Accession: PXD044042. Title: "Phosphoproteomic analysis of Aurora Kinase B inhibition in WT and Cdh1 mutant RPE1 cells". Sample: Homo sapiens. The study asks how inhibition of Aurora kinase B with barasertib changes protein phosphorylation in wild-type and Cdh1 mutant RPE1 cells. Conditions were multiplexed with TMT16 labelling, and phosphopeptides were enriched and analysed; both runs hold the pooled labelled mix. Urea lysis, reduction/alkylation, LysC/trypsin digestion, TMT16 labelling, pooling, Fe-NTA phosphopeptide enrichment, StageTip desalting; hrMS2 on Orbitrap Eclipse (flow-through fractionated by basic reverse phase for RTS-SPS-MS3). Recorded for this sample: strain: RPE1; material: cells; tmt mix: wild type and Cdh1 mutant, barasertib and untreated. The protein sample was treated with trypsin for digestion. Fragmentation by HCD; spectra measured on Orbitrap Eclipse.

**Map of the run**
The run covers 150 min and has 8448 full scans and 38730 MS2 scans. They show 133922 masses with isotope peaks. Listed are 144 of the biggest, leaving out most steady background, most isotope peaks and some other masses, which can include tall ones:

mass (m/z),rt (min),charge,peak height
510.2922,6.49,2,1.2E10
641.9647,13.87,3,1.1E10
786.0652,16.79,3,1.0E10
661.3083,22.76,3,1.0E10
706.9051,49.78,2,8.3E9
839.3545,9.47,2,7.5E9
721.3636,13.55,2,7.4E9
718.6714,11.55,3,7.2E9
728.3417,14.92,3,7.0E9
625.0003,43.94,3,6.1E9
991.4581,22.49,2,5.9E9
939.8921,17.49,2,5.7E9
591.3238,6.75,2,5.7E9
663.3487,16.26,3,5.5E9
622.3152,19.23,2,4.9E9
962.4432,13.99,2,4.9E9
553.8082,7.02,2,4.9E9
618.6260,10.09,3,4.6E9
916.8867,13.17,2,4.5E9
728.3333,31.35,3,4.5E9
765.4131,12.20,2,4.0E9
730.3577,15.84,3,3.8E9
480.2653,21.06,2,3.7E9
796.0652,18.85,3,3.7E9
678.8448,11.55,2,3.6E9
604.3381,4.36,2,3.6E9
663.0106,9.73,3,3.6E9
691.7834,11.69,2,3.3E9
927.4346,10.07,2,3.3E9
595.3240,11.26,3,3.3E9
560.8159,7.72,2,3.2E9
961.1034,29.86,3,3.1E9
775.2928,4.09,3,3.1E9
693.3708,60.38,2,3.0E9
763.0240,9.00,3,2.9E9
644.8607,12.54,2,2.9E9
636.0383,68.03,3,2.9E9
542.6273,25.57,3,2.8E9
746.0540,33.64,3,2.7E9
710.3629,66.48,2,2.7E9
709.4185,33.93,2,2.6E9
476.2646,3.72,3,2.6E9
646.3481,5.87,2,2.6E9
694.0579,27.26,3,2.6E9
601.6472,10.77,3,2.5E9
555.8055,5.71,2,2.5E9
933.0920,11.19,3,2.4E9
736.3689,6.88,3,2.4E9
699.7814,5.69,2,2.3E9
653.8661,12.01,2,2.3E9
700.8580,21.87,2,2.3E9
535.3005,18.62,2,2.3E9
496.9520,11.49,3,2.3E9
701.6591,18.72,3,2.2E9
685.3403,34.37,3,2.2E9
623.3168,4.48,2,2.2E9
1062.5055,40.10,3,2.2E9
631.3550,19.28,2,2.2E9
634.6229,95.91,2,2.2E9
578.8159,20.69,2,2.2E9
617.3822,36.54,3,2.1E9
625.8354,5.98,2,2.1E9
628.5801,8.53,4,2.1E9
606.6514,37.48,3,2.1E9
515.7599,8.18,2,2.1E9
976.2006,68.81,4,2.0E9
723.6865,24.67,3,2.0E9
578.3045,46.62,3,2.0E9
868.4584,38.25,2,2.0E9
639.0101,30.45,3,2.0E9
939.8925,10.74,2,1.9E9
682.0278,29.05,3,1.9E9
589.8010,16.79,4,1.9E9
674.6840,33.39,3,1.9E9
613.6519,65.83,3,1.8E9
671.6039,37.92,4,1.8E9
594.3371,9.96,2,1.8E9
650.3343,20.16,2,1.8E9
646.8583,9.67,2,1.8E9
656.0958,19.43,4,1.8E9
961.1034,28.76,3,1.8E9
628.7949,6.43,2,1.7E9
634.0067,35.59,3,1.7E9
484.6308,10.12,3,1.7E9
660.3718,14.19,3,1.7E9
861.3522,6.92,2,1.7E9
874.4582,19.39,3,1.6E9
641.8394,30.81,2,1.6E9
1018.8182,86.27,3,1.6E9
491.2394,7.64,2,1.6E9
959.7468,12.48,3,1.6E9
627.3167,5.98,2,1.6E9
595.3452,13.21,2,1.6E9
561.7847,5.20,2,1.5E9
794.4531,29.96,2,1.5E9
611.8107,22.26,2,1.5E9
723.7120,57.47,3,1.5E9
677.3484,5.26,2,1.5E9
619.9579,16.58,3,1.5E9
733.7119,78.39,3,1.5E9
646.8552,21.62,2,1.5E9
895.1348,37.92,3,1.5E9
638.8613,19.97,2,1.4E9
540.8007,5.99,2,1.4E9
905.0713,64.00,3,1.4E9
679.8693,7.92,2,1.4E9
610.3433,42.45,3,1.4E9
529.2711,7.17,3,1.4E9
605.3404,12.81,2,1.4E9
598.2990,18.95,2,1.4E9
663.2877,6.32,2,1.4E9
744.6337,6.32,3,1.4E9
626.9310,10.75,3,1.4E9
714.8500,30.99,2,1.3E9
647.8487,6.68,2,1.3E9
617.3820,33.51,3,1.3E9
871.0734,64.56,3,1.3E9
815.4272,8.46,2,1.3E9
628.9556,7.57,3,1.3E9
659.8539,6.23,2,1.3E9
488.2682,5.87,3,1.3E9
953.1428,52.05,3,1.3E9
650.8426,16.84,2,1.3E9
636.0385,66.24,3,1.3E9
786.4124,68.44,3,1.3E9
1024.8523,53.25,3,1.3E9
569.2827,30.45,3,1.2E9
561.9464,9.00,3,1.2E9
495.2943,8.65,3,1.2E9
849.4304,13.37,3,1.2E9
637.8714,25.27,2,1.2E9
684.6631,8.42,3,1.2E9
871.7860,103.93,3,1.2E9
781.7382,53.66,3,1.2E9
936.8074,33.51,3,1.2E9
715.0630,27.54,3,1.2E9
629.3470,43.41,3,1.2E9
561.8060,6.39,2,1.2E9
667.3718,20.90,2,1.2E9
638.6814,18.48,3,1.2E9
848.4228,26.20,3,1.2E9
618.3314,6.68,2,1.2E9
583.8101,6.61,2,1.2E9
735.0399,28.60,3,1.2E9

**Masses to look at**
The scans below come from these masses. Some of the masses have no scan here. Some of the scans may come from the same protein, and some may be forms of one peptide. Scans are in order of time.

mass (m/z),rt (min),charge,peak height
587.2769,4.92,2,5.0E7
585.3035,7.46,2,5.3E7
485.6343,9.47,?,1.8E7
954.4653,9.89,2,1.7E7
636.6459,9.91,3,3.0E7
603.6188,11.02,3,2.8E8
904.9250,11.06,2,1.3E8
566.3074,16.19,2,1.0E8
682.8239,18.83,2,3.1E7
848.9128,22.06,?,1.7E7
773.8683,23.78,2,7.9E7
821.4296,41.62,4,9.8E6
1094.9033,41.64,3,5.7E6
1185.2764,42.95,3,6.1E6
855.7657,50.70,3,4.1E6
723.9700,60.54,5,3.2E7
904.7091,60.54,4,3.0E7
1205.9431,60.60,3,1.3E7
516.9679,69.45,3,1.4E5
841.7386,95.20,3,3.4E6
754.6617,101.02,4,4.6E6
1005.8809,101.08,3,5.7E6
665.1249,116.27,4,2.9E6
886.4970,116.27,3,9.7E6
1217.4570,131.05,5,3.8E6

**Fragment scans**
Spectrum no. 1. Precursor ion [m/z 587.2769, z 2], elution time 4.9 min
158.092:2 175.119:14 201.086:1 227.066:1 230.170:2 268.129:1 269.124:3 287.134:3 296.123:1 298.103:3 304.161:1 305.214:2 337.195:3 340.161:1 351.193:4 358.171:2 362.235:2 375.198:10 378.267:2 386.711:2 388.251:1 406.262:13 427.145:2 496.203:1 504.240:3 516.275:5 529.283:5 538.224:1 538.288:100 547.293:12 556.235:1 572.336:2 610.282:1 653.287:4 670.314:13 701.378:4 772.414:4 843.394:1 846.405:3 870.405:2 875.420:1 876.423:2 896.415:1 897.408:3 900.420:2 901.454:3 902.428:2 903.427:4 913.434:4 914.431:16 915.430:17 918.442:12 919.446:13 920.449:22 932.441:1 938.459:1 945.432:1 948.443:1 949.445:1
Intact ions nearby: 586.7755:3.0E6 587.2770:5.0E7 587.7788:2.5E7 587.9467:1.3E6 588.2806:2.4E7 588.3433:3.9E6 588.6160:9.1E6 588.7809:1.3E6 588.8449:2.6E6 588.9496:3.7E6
Fragment ions:
175.119 y1 +R
304.161 y2 +E
375.198 y3 +A
504.240 y4 +E
406.262 b1 +[TMTpro]-T
670.314 b3 +PS[Phospho]
158.092 y1-NH3
287.134 y2-NH3
358.171 y3-NH3
572.336 b3-H3PO4
701.378 b4-H3PO4
772.414 b5-H3PO4
901.454 b6-H3PO4
378.267 a1
538.288 prec-H3PO4²⁺
201.086 internal EA
305.214 intact tag
Candidate sequences: {"[TMTpro]-TPS[Phospho]EAER": "low, 55%", "[TMTpro]-T[Phospho]PSEAER": "low, 40%"}
The doubt is over which residue is modified.
From: Numb-like protein (NUMBL, Q9Y6R0)

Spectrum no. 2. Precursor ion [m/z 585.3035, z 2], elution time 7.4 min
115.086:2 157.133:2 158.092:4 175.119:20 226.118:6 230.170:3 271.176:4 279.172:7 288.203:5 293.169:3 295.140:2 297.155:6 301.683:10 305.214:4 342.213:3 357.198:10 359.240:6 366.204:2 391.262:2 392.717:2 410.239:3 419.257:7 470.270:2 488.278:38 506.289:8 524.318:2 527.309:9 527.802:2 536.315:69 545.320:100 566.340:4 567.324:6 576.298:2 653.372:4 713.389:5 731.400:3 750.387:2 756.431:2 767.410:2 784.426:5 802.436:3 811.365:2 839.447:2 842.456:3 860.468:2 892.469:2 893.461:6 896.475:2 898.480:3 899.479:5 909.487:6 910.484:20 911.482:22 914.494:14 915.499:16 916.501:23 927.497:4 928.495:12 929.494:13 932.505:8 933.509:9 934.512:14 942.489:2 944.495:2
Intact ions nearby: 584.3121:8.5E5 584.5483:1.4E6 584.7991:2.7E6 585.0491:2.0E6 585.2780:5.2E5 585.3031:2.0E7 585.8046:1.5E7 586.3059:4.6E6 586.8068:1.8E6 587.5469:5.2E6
Fragment ions:
175.119 y1 +R
288.203 y2 +L
359.240 y3 +A
419.257 b1 +[TMTpro]-N
811.365 b4 +S[Phospho]PQ
158.092 y1-NH3
271.176 y2-NH3
342.213 y3-NH3
470.270 y4-NH3
567.324 y5-NH3
653.372 y6-H3PO4
488.278 b2-H3PO4
713.389 b4-H3PO4
784.426 b5-H3PO4
391.262 a1
536.315 prec-H3PO4²⁺
576.298 prec-H2O²⁺
297.155 internal PQA
410.239 internal PQAL
305.214 intact tag
Candidate sequences: {"[TMTpro]-NS[Phospho]PQALR": "high, 99%"}
From: Serine/threonine-protein kinase TAO1 (TAOK1, Q7L7X3)

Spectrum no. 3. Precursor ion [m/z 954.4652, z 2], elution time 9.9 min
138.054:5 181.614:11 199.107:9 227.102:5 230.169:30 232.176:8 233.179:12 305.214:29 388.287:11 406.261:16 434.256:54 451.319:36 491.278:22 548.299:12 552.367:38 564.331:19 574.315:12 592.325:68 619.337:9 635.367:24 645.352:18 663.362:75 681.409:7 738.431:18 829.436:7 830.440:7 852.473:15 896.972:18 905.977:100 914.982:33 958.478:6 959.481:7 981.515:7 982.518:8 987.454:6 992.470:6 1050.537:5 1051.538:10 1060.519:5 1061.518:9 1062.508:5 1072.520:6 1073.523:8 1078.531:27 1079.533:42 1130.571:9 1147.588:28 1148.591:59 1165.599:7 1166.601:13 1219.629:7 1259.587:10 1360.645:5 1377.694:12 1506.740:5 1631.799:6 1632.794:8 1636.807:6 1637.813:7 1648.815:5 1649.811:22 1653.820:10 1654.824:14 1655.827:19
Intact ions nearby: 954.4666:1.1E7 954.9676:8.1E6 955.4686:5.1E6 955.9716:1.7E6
Fragment ions:
451.319 y1 +K[TMTpro]
552.367 y2 +T
681.409 y3 +E
738.431 y4 +G
852.473 y5 +N
981.515 y6 +E
434.256 b1 +[TMTpro]-E
491.278 b2 +G
592.325 b3 +T
663.362 b4 +A
1050.537 y7-H3PO4
1147.588 y8-H3PO4
574.315 b3-H2O
645.352 b4-H2O
829.436 b6-H3PO4
958.478 b7-H3PO4
1072.520 b8-H3PO4
406.261 a1
564.331 a3
635.367 a4
305.214 intact tag
830.440 b6-H3PO4+i
959.481 b7-H3PO4+i
982.518 y6+i
Candidate sequences: {"[TMTpro]-EGTAPS[Phospho]ENGETK[TMTpro]": "high, 99%"}
From: High mobility group nucleosome-binding domain-containing protein 3 (HMGN3, Q15651)

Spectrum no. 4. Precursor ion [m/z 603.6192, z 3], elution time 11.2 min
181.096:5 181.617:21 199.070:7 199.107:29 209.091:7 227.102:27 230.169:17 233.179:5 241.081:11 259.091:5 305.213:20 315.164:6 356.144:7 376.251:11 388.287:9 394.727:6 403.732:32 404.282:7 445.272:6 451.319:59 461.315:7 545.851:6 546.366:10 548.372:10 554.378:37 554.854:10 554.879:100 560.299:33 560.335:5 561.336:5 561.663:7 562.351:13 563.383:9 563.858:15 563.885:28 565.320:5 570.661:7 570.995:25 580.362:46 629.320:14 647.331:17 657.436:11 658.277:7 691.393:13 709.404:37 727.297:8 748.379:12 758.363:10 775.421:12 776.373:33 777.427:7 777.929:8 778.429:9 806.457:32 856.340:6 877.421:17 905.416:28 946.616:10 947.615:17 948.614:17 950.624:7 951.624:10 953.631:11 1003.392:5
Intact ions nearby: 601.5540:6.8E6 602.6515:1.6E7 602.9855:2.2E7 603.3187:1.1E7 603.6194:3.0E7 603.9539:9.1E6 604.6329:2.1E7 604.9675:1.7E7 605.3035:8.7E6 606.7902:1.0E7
Fragment ions:
451.319 y1 +K[TMTpro]
580.362 y2 +E
709.404 y3 +E
806.457 y4 +P
403.732 y4²⁺
376.251 b1 +[TMTpro]-A
658.277 b3 +S[Phospho]D
1003.392 b6 +SEE
562.351 y2-H2O
691.393 y3-H2O
394.727 y4-H2O²⁺
445.272 b2-H3PO4
560.299 b3-H3PO4
647.331 b4-H3PO4
727.297 b4-H2O
776.373 b5-H3PO4
856.340 b5-H2O
905.416 b6-H3PO4
356.144 internal EEP
305.213 intact tag
Candidate sequences: {"[TMTpro]-AS[Phospho]DSEEPEEK[TMTpro]": "high, 99%"}
From: Endoplasmic reticulum junction formation protein lunapark (LNPK, Q9C0E8)

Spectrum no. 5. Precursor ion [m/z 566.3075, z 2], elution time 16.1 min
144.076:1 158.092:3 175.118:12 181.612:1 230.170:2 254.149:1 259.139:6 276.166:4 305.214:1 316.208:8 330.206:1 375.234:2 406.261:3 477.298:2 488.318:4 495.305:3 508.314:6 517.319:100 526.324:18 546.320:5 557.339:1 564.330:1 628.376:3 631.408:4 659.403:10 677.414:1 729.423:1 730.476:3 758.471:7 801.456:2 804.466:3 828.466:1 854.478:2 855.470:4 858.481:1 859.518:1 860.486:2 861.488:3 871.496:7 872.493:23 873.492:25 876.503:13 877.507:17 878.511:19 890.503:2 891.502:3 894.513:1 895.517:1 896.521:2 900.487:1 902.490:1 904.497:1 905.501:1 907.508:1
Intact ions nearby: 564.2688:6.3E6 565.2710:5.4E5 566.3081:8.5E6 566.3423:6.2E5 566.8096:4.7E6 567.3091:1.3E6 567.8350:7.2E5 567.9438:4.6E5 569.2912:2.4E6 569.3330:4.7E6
Fragment ions:
175.118 y1 +R
276.166 y2 +T
375.234 y3 +V
488.318 y4 +L
406.261 b1 +[TMTpro]-T
477.298 b2 +A
158.092 y1-NH3
259.139 y2-NH3
557.339 y5-H3PO4
628.376 y6-H3PO4
546.320 b3-H3PO4
659.403 b4-H3PO4
758.471 b5-H3PO4
859.518 b6-H3PO4
517.319 prec-H3PO4²⁺
305.214 intact tag
Candidate sequences: {"[TMTpro]-TAS[Phospho]LVTR": "high, 99%"}
From: Serine/threonine-protein kinase TAO1 (TAOK1, Q7L7X3)

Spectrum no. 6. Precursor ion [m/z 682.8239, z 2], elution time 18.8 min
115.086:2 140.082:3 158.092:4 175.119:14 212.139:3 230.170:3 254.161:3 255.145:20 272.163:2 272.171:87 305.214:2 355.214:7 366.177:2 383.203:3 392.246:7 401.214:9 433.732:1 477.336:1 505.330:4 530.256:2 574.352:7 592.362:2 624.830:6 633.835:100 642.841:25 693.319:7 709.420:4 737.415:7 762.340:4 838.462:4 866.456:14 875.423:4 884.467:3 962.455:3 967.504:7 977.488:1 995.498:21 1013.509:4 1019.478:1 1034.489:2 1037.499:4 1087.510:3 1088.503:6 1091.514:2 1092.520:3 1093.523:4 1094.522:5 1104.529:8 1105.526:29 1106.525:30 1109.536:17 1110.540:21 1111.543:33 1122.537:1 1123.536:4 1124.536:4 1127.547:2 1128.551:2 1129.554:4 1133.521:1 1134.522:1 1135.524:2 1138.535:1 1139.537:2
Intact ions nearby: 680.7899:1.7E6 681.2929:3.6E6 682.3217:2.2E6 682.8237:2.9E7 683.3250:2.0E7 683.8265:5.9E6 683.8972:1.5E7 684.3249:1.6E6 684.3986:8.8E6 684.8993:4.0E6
Fragment ions:
175.119 y1 +R
272.171 y2 +P
401.214 y3 +E
530.256 y4 +E
693.319 y5 +Y
392.246 b1 +[TMTpro]-S
505.330 b2 +L
158.092 y1-NH3
254.161 y2-H2O
255.145 y2-NH3
383.203 y3-H2O
762.340 y6-H3PO4
875.423 y7-H3PO4
574.352 b3-H3PO4
737.415 b4-H3PO4
866.456 b5-H3PO4
995.498 b6-H3PO4
477.336 a2
633.835 prec-H3PO4²⁺
305.214 intact tag
Candidate sequences: {"[TMTpro]-SLS[Phospho]YEEPR": "high, 99%"}
From: mRNA-decapping enzyme 1B (DCP1B, Q8IZD4)

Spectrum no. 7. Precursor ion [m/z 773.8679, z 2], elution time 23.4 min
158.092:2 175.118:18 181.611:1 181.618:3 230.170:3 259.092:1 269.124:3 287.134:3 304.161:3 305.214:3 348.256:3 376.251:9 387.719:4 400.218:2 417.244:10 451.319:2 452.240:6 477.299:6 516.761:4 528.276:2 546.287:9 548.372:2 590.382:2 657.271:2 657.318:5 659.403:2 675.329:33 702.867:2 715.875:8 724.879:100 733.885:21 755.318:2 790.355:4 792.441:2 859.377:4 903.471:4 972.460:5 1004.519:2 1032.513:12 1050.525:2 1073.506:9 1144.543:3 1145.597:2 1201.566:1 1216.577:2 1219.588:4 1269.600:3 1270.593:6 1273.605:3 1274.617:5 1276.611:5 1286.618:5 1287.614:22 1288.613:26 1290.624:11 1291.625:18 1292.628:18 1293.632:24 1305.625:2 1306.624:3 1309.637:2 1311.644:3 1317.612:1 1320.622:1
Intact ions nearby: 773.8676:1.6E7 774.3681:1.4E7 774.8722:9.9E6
Fragment ions:
175.118 y1 +R
304.161 y2 +E
417.244 y3 +I
546.287 y4 +E
675.329 y5 +E
790.355 y6 +D
376.251 b1 +[TMTpro]-A
477.299 b2 +T
590.382 b3 +I
158.092 y1-NH3
287.134 y2-NH3
400.218 y3-NH3
528.276 y4-H2O
657.318 y5-H2O
859.377 y7-H3PO4
972.460 y8-H3PO4
1073.506 y9-H3PO4
659.403 b4-H3PO4
903.471 b6-H3PO4
1032.513 b7-H3PO4
1145.597 b8-H3PO4
348.256 a1
724.879 prec-H3PO4²⁺
259.092 internal EE
305.214 intact tag
Candidate sequences: {"[TMTpro]-ATIS[Phospho]DEEIER": "high, 99%"}
From: Charged multivesicular body protein 2b (CHMP2B, Q9UQN3)

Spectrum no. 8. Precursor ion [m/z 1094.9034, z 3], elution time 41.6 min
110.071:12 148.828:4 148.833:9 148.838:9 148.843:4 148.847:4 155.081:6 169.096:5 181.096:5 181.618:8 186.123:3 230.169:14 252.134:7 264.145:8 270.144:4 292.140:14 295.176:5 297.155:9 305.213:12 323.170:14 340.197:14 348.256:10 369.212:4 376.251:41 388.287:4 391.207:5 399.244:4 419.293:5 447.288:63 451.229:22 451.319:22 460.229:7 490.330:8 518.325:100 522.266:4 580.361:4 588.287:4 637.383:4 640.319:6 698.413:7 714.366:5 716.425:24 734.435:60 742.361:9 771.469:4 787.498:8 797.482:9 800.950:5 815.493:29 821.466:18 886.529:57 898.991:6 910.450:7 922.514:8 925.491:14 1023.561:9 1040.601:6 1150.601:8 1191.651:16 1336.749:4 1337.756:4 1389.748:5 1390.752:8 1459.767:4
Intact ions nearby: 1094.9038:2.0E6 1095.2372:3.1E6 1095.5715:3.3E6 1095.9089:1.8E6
Fragment ions:
451.319 y1 +K[TMTpro]
580.361 y2 +E
637.383 y3 +G
734.435 y4 +P
821.466 y5 +S
922.514 y6 +T
1023.561 y7 +T
1191.651 y9 +PA
1389.748 y11 +PT
376.251 b1 +[TMTpro]-A
447.288 b2 +A
518.325 b3 +A
716.425 b5 +PT
815.493 b6 +V
886.529 b7 +A
1040.601 b9 +PG
1336.749 b12 +PAQ
698.413 b5-H2O
797.482 b6-H2O
348.256 a1
419.293 a2
490.330 a3
787.498 a6
155.081 internal PG
169.096 internal AP
252.134 internal PGP
270.144 internal APT
292.140 internal PGH
297.155 internal PAQ
323.170 internal APGP
369.212 internal APTV
391.207 internal PGHV
451.229 internal PGPAQ
588.287 internal PAQPGH
110.071 imm(H)
305.213 intact tag
1337.756 b12+i
1390.752 y11+i
Candidate sequences: {"[TMTpro]-AAAPTVAPGPAQPGHVS[Phospho]PTPATTSPGEK[TMTpro]": "fairly high, 95%"}
From: Numb-like protein (NUMBL, Q9Y6R0)

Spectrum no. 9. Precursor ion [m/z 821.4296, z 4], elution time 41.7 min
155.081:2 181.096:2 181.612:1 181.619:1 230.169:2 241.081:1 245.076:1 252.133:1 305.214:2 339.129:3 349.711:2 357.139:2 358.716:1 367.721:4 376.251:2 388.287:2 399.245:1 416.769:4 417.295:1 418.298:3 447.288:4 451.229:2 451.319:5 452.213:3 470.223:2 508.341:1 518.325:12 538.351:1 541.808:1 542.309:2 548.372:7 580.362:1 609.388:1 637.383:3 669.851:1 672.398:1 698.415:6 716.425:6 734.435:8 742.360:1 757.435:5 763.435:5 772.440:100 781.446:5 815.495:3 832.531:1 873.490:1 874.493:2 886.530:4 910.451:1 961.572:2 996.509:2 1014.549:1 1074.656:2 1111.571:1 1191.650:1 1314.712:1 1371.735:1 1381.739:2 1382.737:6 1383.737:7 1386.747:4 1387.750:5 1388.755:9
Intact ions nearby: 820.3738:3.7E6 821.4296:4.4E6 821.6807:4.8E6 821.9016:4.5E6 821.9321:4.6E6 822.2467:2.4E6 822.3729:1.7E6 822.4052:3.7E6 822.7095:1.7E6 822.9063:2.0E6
Fragment ions:
451.319 y1 +K[TMTpro]
580.362 y2 +E
637.383 y3 +G
734.435 y4 +P
367.721 y4²⁺
1191.650 y9
376.251 b1 +[TMTpro]-A
447.288 b2 +A
518.325 b3 +A
716.425 b5 +PT
815.495 b6 +V
886.530 b7 +A
358.716 y4-H2O²⁺
1371.735 y11-H2O
698.415 b5-H2O
252.133 internal PGP
451.229 internal PGPAQ
305.214 intact tag
Candidate sequences: {"[TMTpro]-AAAPTVAPGPAQPGHVS[Phospho]PTPATTSPGEK[TMTpro]": "low, 45%", "[TMTpro]-AAAPTVAPGPAQPGHVSPT[Phospho]PATTSPGEK[TMTpro]": "very low, 35%", "[TMTpro]-AAAPTVAPGPAQPGHVSPTPATTS[Phospho]PGEK[TMTpro]": "very low, 5%"}
The doubt is over which residue is modified.
From: Numb-like protein (NUMBL, Q9Y6R0)

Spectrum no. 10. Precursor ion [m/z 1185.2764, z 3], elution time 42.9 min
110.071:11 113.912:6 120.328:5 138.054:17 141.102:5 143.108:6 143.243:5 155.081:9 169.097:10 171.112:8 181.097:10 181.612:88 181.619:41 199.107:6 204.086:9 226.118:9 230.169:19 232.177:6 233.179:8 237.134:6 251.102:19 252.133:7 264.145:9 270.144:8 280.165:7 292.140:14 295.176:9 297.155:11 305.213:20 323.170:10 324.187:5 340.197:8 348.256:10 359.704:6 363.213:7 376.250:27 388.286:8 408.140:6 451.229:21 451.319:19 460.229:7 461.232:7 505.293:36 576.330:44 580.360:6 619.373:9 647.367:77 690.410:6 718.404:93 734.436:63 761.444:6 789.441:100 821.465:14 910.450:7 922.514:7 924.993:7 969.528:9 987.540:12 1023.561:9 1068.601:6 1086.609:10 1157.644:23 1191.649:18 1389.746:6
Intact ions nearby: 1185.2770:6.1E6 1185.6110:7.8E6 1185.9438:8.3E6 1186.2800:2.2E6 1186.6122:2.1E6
Relative to scan 8, the neutral mass is about 271.12 Da heavier. The peaks in common include that scan's y1, y2, y4, y5, y6, y7, y9 and y11. Moved by the same mass: that scan's b2 to 718.404 (b5 here), b3 to 789.441 (b6 here), b5 to 987.540 (b8 here), b6 to 1086.609 (b9 here), b7 to 1157.644 (b10 here).
Fragment ions:
451.319 y1 +K[TMTpro]
580.360 y2 +E
734.436 y4 +PG
821.465 y5 +S
922.514 y6 +T
1023.561 y7 +T
1191.649 y9 +PA
1389.746 y11 +PT
376.250 b1 +[TMTpro]-A
505.293 b2 +E
576.330 b3 +A
647.367 b4 +A
718.404 b5 +A
789.441 b6 +A
987.540 b8 +PT
1086.609 b9 +V
1157.644 b10 +A
619.373 y3-H2O
924.993 y16-H3PO4²⁺
969.528 b8-H2O
1068.601 b9-H2O
348.256 a1
690.410 a5
761.444 a6
141.102 internal AP-CO
155.081 internal PG
169.097 internal AP
171.112 internal VA
181.097 internal PT-H2O
199.107 internal PT
226.118 internal QP
237.134 internal HV
252.133 internal PGP
270.144 internal APT
292.140 internal PGH
297.155 internal PAQ
323.170 internal APGP
451.229 internal PGPAQ
110.071 imm(H)
305.213 intact tag
Candidate sequences: {"[TMTpro]-AEAAAAPTVAPGPAQPGHVS[Phospho]PTPATTSPGEK[TMTpro]": "fairly high, 95%"}
From: Numb-like protein (NUMBL, Q9Y6R0)

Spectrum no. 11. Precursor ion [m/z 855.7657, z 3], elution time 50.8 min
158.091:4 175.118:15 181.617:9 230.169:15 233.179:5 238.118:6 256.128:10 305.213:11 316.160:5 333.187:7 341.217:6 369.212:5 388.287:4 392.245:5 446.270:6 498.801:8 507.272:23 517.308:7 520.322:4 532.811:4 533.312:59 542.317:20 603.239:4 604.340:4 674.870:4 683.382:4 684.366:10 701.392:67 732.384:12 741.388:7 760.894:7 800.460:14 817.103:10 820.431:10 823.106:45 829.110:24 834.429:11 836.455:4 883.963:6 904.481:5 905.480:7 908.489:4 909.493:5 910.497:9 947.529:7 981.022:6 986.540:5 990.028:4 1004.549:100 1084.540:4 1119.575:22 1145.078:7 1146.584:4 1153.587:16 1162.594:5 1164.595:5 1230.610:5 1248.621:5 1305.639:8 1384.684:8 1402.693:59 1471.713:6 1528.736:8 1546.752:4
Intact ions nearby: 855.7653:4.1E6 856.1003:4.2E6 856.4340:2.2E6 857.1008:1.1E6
Fragment ions:
175.118 y1 +R
333.187 y3 +GT
446.270 y4 +L
517.308 y5 +A
604.340 y6 +S
701.392 y7 +P
800.460 y8 +V
947.529 y9 +F
1004.549 y10 +G
1119.575 y11 +D
1248.621 y12 +E
1305.639 y13 +G
1402.693 y14 +P
392.245 b1 +[TMTpro]-S
507.272 b2 +D
498.801 b4²⁺ +K[TMTpro]G
158.091 y1-NH3
316.160 y3-NH3
683.382 y7-H2O
684.366 y7-NH3
986.540 y10-H2O
1230.610 y12-H2O
1384.684 y14-H2O
1471.713 y15-H3PO4
1528.736 y16-H3PO4
981.022 y17-H3PO4²⁺
533.312 b5-H3PO4²⁺
674.870 b8-H3PO4²⁺
732.384 b9-H3PO4²⁺
760.894 b10-H3PO4²⁺
834.429 b11-H3PO4²⁺
883.963 b12-H3PO4²⁺
823.106 prec-H3PO4³⁺
238.118 internal PSA-H2O
256.128 internal PSA
369.212 internal PSAL
603.239 internal PGEDGF
305.213 intact tag
Candidate sequences: {"[TMTpro]-SDK[TMTpro]GS[Phospho]PGEDGFVPSALGTR": "high, 99%"}
From: EEF1A lysine methyltransferase 2 (EEF1AKMT2, Q5JPI9)

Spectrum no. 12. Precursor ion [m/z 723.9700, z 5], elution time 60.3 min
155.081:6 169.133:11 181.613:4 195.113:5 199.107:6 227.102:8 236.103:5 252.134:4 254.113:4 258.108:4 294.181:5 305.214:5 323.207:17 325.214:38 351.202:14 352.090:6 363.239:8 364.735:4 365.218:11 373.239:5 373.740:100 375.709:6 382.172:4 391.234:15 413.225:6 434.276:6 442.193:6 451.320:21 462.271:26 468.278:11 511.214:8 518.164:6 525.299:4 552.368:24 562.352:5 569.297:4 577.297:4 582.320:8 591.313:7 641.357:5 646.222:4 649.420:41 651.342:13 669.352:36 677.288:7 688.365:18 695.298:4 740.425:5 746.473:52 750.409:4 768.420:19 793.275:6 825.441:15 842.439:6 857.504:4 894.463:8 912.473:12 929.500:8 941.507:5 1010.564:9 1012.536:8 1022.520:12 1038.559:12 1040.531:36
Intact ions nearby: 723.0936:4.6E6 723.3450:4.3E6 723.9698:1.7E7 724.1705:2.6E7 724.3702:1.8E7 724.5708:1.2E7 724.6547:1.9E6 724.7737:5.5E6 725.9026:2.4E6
Fragment ions:
451.320 y1 +K[TMTpro]
552.368 y2 +T
649.420 y3 +P
325.214 y3²⁺
746.473 y4 +P
373.740 y4²⁺
468.278 b1 +[TMTpro]-Y
525.299 b2 +G
582.320 b3 +G
669.352 b4 +S
768.420 b5 +V
825.441 b6 +G
912.473 b7 +S
1040.531 b8 +Q
364.735 y4-H2O²⁺
857.504 y5-H2O
651.342 b4-H2O
750.409 b5-H2O
894.463 b7-H2O
1022.520 b8-H2O
641.357 a4
740.425 a5
1012.536 a8
155.081 internal PG
195.113 internal PP
199.107 internal PT
227.102 internal PE
252.134 internal PGP
258.108 internal QE
294.181 internal PPV
351.202 internal PGPV
352.090 internal PSS[Phospho]
365.218 internal PPVA
391.234 internal PPPV
442.193 internal PSQE
462.271 internal PPPVA
577.297 internal PEPGPV
591.313 internal PPVAPE
305.214 intact tag
Candidate sequences: {"[TMTpro]-YGGSVGSQPPPVAPEPGPVPSS[Phospho]PSQEPPTK[TMTpro]": "low, 60%", "[TMTpro]-YGGSVGSQPPPVAPEPGPVPS[Phospho]SPSQEPPTK[TMTpro]": "very low, 15%", "[TMTpro]-YGGSVGSQPPPVAPEPGPVPSSPS[Phospho]QEPPTK[TMTpro]": "very low, 10%"}
The doubt is over which residue is modified.
From: UBX domain-containing protein 1 (UBXN1, Q04323)

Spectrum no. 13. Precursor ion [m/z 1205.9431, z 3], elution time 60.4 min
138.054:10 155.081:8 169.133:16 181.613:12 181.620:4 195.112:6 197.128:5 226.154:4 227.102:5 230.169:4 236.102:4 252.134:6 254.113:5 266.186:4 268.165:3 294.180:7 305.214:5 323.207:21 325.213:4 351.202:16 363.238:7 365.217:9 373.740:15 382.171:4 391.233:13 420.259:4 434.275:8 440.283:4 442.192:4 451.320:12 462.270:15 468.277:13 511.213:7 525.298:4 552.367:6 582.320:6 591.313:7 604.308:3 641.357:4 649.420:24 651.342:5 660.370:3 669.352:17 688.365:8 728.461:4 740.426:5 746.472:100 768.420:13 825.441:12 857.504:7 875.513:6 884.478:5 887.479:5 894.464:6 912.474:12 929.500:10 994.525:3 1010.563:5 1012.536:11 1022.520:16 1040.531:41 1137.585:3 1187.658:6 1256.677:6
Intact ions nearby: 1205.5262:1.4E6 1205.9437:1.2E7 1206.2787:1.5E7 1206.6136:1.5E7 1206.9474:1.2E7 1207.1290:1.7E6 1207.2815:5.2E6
Fragment ions:
451.320 y1 +K[TMTpro]
552.367 y2 +T
649.420 y3 +P
325.213 y3²⁺
746.472 y4 +P
373.740 y4²⁺
875.513 y5 +E
1187.658 y8 +PSQ
468.277 b1 +[TMTpro]-Y
525.298 b2 +G
582.320 b3 +G
669.352 b4 +S
768.420 b5 +V
825.441 b6 +G
912.474 b7 +S
1040.531 b8 +Q
1137.585 b9 +P
728.461 y4-H2O
857.504 y5-H2O
1256.677 y9-H3PO4
651.342 b4-H2O
894.464 b7-H2O
1022.520 b8-H2O
440.283 a1
641.357 a4
740.426 a5
884.478 a7
1012.536 a8
155.081 internal PG
169.133 internal PV-CO
195.112 internal PP
197.128 internal PV
227.102 internal PE
252.134 internal PGP
268.165 internal PVA
294.180 internal PPV
351.202 internal PGPV
365.217 internal PPVA
391.233 internal PPPV
442.192 internal PSQE
462.270 internal PPPVA
591.313 internal PPVAPE
305.214 intact tag
Candidate sequences: {"[TMTpro]-YGGSVGSQPPPVAPEPGPVPSS[Phospho]PSQEPPTK[TMTpro]": "fairly high, 95%"}
From: UBX domain-containing protein 1 (UBXN1, Q04323)

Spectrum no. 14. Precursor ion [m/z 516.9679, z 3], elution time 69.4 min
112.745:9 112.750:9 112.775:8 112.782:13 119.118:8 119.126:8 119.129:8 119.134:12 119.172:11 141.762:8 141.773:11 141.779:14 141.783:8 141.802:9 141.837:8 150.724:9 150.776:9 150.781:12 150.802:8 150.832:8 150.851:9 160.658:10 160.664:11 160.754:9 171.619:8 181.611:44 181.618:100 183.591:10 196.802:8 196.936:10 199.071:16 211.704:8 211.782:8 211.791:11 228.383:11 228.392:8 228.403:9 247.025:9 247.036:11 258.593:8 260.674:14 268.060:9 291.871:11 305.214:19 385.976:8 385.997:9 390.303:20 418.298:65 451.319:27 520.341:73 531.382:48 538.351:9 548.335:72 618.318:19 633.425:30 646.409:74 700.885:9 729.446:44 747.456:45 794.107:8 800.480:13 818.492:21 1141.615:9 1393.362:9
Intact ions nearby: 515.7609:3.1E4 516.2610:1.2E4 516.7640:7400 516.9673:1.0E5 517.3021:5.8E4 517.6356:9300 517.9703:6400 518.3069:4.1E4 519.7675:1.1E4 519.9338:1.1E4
Fragment ions:
451.319 y1 +K[TMTpro]
618.318 y2 +S[Phospho]
418.298 b1 +[TMTpro]-I
531.382 b2 +L
646.409 b3 +D
747.456 b4 +T
818.492 b5 +A
520.341 y2-H3PO4
260.674 y2-H3PO4²⁺
633.425 y3-H3PO4
729.446 b4-H2O
800.480 b5-H2O
390.303 a1
305.214 intact tag
Candidate sequences: {"[TMTpro]-ILDTALS[Phospho]K[TMTpro]": "high, 99%"}
From: Porphobilinogen deaminase (HMBS, P08397)

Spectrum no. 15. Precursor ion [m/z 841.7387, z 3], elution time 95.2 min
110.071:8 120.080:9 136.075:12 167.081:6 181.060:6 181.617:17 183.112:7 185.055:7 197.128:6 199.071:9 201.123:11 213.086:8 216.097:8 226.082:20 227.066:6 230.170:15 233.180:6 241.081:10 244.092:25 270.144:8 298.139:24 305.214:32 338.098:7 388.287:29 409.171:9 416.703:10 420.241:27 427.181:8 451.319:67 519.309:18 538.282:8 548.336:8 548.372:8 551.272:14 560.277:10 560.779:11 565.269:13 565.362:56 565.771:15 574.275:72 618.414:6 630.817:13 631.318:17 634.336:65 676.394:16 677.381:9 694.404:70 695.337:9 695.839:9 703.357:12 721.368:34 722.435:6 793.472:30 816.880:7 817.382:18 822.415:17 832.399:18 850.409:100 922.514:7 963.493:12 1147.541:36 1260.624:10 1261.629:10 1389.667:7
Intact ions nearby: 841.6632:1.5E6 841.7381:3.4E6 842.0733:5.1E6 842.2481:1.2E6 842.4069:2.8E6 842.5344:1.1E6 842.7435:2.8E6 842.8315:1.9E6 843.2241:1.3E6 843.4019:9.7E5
Fragment ions:
451.319 y1 +K[TMTpro]
565.362 y2 +N
694.404 y3 +E
793.472 y4 +V
922.514 y5 +E
420.241 b1 +[TMTpro]-D
519.309 b2 +V
634.336 b3 +D
721.368 b4 +S
850.409 b5 +E
963.493 b6 +I
548.336 y2-NH3
676.394 y3-H2O
677.381 y3-NH3
703.357 b4-H2O
832.399 b5-H2O
1147.541 b8-H3PO4
1260.624 b9-H3PO4
1389.667 b10-H3PO4
822.415 a5
216.097 internal EN-CO
226.082 internal EN-H2O
244.092 internal EN
305.214 intact tag
1261.629 b9-H3PO4+i
Candidate sequences: {"[TMTpro]-DVDSEIS[Phospho]DLENEVENK[TMTpro]": "high, 99%"}
From: Structural maintenance of chromosomes protein 6 (SMC6, Q96SB8)

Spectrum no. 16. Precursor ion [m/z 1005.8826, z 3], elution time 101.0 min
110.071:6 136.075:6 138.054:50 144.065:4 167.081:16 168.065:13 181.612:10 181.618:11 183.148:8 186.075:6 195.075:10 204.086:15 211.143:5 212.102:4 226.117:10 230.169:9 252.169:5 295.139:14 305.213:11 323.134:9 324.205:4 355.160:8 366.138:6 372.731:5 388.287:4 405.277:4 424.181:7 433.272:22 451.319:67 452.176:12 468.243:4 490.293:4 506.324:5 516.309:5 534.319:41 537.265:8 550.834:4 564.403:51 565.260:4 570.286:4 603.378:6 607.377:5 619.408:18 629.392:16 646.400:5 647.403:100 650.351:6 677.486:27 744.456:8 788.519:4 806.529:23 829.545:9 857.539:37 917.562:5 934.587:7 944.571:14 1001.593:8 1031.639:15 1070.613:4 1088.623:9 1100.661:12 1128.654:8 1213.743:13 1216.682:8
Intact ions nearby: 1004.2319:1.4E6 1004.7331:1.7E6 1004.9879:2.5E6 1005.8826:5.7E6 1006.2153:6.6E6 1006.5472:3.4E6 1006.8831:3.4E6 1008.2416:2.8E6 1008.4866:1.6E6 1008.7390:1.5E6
Fragment ions:
451.319 y1 +K[TMTpro]
564.403 y2 +L
677.486 y3 +L
806.529 y4 +E
934.587 y5 +Q
1031.639 y6 +P
433.272 b1 +[TMTpro]-Q
534.319 b2 +T
647.403 b3 +L
744.456 b4 +P
857.539 b5 +I
944.571 b6 +S
1001.593 b7 +G
1088.623 b8 +S
1216.682 b9 +Q
788.519 y4-H2O
917.562 y5-NH3
1100.661 y7-H3PO4
550.834 y7-H3PO4²⁺
1213.743 y8-H3PO4
607.377 y8-H3PO4²⁺
516.309 b2-H2O
629.392 b3-H2O
1070.613 b8-H2O
405.277 a1
506.324 a2
619.408 a3
829.545 a5
183.148 internal LP-CO
211.143 internal LP
226.117 internal PQ
355.160 internal PQE
468.243 internal PQEL
570.286 internal PISGSQ
305.213 intact tag
Candidate sequences: {"[TMTpro]-QTLPISGSQTGSSGVIS[Phospho]PQELLK[TMTpro]": "high, 99%"}
From: mRNA-decapping enzyme 1B (DCP1B, Q8IZD4)

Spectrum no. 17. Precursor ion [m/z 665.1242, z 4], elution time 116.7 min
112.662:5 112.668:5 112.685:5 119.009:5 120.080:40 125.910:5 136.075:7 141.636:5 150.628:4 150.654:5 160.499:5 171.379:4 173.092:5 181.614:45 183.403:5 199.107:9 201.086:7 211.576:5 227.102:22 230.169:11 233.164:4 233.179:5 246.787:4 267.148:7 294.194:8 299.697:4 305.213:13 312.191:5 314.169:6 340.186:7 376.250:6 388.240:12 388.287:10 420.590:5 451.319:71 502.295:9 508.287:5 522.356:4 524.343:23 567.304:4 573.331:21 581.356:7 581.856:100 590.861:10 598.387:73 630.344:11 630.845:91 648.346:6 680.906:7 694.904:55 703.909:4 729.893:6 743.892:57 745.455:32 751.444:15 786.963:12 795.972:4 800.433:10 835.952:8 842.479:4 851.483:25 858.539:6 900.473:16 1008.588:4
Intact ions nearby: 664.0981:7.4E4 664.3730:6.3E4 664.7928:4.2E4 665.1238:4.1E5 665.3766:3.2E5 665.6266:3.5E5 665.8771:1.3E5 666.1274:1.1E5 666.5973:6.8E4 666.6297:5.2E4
Fragment ions:
451.319 y1 +K[TMTpro]
598.387 y2 +F
299.697 y2²⁺
745.455 y3 +F
858.539 y4 +L
376.250 b1 +[TMTpro]-A
573.331 b5²⁺
630.845 b6²⁺ +D
743.892 b8²⁺ +PE
800.433 b9²⁺ +I
835.952 b10²⁺ +A
900.473 b11²⁺ +E
581.356 y2-NH3
502.295 b3-H3PO4
524.343 b5-H3PO4²⁺
581.856 b6-H3PO4²⁺
694.904 b8-H3PO4²⁺
751.444 b9-H3PO4²⁺
786.963 b10-H3PO4²⁺
851.483 b11-H3PO4²⁺
173.092 internal AE-CO
199.107 internal PE-CO
201.086 internal AE
227.102 internal PE
314.169 internal EIA
340.186 internal PEI
120.080 imm(F)
305.213 intact tag
Candidate sequences: {"[TMTpro]-AGS[Phospho]LK[TMTpro]DPEIAELFFK[TMTpro]": "high, 99%"}
From: Serine/threonine-protein kinase TAO1 (TAOK1, Q7L7X3)

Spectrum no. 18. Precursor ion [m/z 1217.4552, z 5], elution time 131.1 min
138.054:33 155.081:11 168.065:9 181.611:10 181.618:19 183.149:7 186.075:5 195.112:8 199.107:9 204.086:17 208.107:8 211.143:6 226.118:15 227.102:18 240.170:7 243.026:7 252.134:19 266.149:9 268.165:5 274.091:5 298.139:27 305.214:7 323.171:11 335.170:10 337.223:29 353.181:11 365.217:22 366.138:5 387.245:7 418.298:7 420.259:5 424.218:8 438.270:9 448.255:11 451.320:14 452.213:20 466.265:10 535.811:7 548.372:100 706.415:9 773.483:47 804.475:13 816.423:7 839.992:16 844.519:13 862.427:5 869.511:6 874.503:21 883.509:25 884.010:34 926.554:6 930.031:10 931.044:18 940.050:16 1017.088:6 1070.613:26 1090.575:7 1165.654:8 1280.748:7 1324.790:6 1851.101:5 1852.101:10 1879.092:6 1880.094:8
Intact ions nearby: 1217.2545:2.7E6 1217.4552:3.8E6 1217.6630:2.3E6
Fragment ions: none made
Candidate sequences: no reliable match

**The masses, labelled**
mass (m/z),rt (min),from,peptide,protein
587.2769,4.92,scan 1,[TMTpro]-TPS[Phospho]EAER (site uncertain),NUMBL
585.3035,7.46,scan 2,[TMTpro]-NS[Phospho]PQALR,TAOK1
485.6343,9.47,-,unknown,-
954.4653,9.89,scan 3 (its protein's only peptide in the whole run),[TMTpro]-EGTAPS[Phospho]ENGETK[TMTpro],HMGN3 (rests on one peptide)
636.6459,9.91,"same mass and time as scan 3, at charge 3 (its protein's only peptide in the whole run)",[TMTpro]-EGTAPS[Phospho]ENGETK[TMTpro],HMGN3 (rests on one peptide)
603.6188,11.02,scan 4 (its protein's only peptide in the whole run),[TMTpro]-AS[Phospho]DSEEPEEK[TMTpro],LNPK (rests on one peptide)
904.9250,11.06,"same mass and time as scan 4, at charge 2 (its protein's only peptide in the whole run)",[TMTpro]-AS[Phospho]DSEEPEEK[TMTpro],LNPK (rests on one peptide)
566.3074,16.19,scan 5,[TMTpro]-TAS[Phospho]LVTR,TAOK1
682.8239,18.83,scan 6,[TMTpro]-SLS[Phospho]YEEPR,DCP1B
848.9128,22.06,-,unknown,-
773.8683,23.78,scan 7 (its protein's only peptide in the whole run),[TMTpro]-ATIS[Phospho]DEEIER,CHMP2B (rests on one peptide)
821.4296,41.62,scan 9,[TMTpro]-AAAPTVAPGPAQPGHVS[Phospho]PTPATTSPGEK[TMTpro] (site uncertain),NUMBL
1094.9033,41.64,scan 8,[TMTpro]-AAAPTVAPGPAQPGHVS[Phospho]PTPATTSPGEK[TMTpro],NUMBL
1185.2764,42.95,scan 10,[TMTpro]-AEAAAAPTVAPGPAQPGHVS[Phospho]PTPATTSPGEK[TMTpro],NUMBL
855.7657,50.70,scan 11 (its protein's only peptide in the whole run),[TMTpro]-SDK[TMTpro]GS[Phospho]PGEDGFVPSALGTR,EEF1AKMT2 (rests on one peptide)
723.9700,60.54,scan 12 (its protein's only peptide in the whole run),[TMTpro]-YGGSVGSQPPPVAPEPGPVPSS[Phospho]PSQEPPTK[TMTpro] (site uncertain),UBXN1 (rests on one peptide)
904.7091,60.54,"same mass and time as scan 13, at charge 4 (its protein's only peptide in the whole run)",[TMTpro]-YGGSVGSQPPPVAPEPGPVPSS[Phospho]PSQEPPTK[TMTpro],UBXN1 (rests on one peptide)
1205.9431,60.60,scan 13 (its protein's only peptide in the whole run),[TMTpro]-YGGSVGSQPPPVAPEPGPVPSS[Phospho]PSQEPPTK[TMTpro],UBXN1 (rests on one peptide)
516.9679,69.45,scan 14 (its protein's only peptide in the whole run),[TMTpro]-ILDTALS[Phospho]K[TMTpro],HMBS (rests on one peptide)
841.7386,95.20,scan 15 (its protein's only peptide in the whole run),[TMTpro]-DVDSEIS[Phospho]DLENEVENK[TMTpro],SMC6 (rests on one peptide)
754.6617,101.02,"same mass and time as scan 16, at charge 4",[TMTpro]-QTLPISGSQTGSSGVIS[Phospho]PQELLK[TMTpro],DCP1B
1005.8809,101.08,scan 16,[TMTpro]-QTLPISGSQTGSSGVIS[Phospho]PQELLK[TMTpro],DCP1B
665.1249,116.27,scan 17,[TMTpro]-AGS[Phospho]LK[TMTpro]DPEIAELFFK[TMTpro],TAOK1
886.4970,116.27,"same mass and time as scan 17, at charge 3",[TMTpro]-AGS[Phospho]LK[TMTpro]DPEIAELFFK[TMTpro],TAOK1
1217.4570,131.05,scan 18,unknown,-

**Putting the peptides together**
- Scans 1, 8, 9 and 10: 3 peptides of Numb-like protein (NUMBL, Q9Y6R0). These scans cover residues 244-274 and 409-415 of its 609 residues.
- Scans 2, 5 and 17: 3 peptides of Serine/threonine-protein kinase TAO1 (TAOK1, Q7L7X3). These scans cover residues 7-21, 443-449 and 964-970 of its 1001 residues.
- Scans 6 and 16: 2 peptides of mRNA-decapping enzyme 1B (DCP1B, Q8IZD4). These scans cover residues 273-280 and 432-454 of its 617 residues.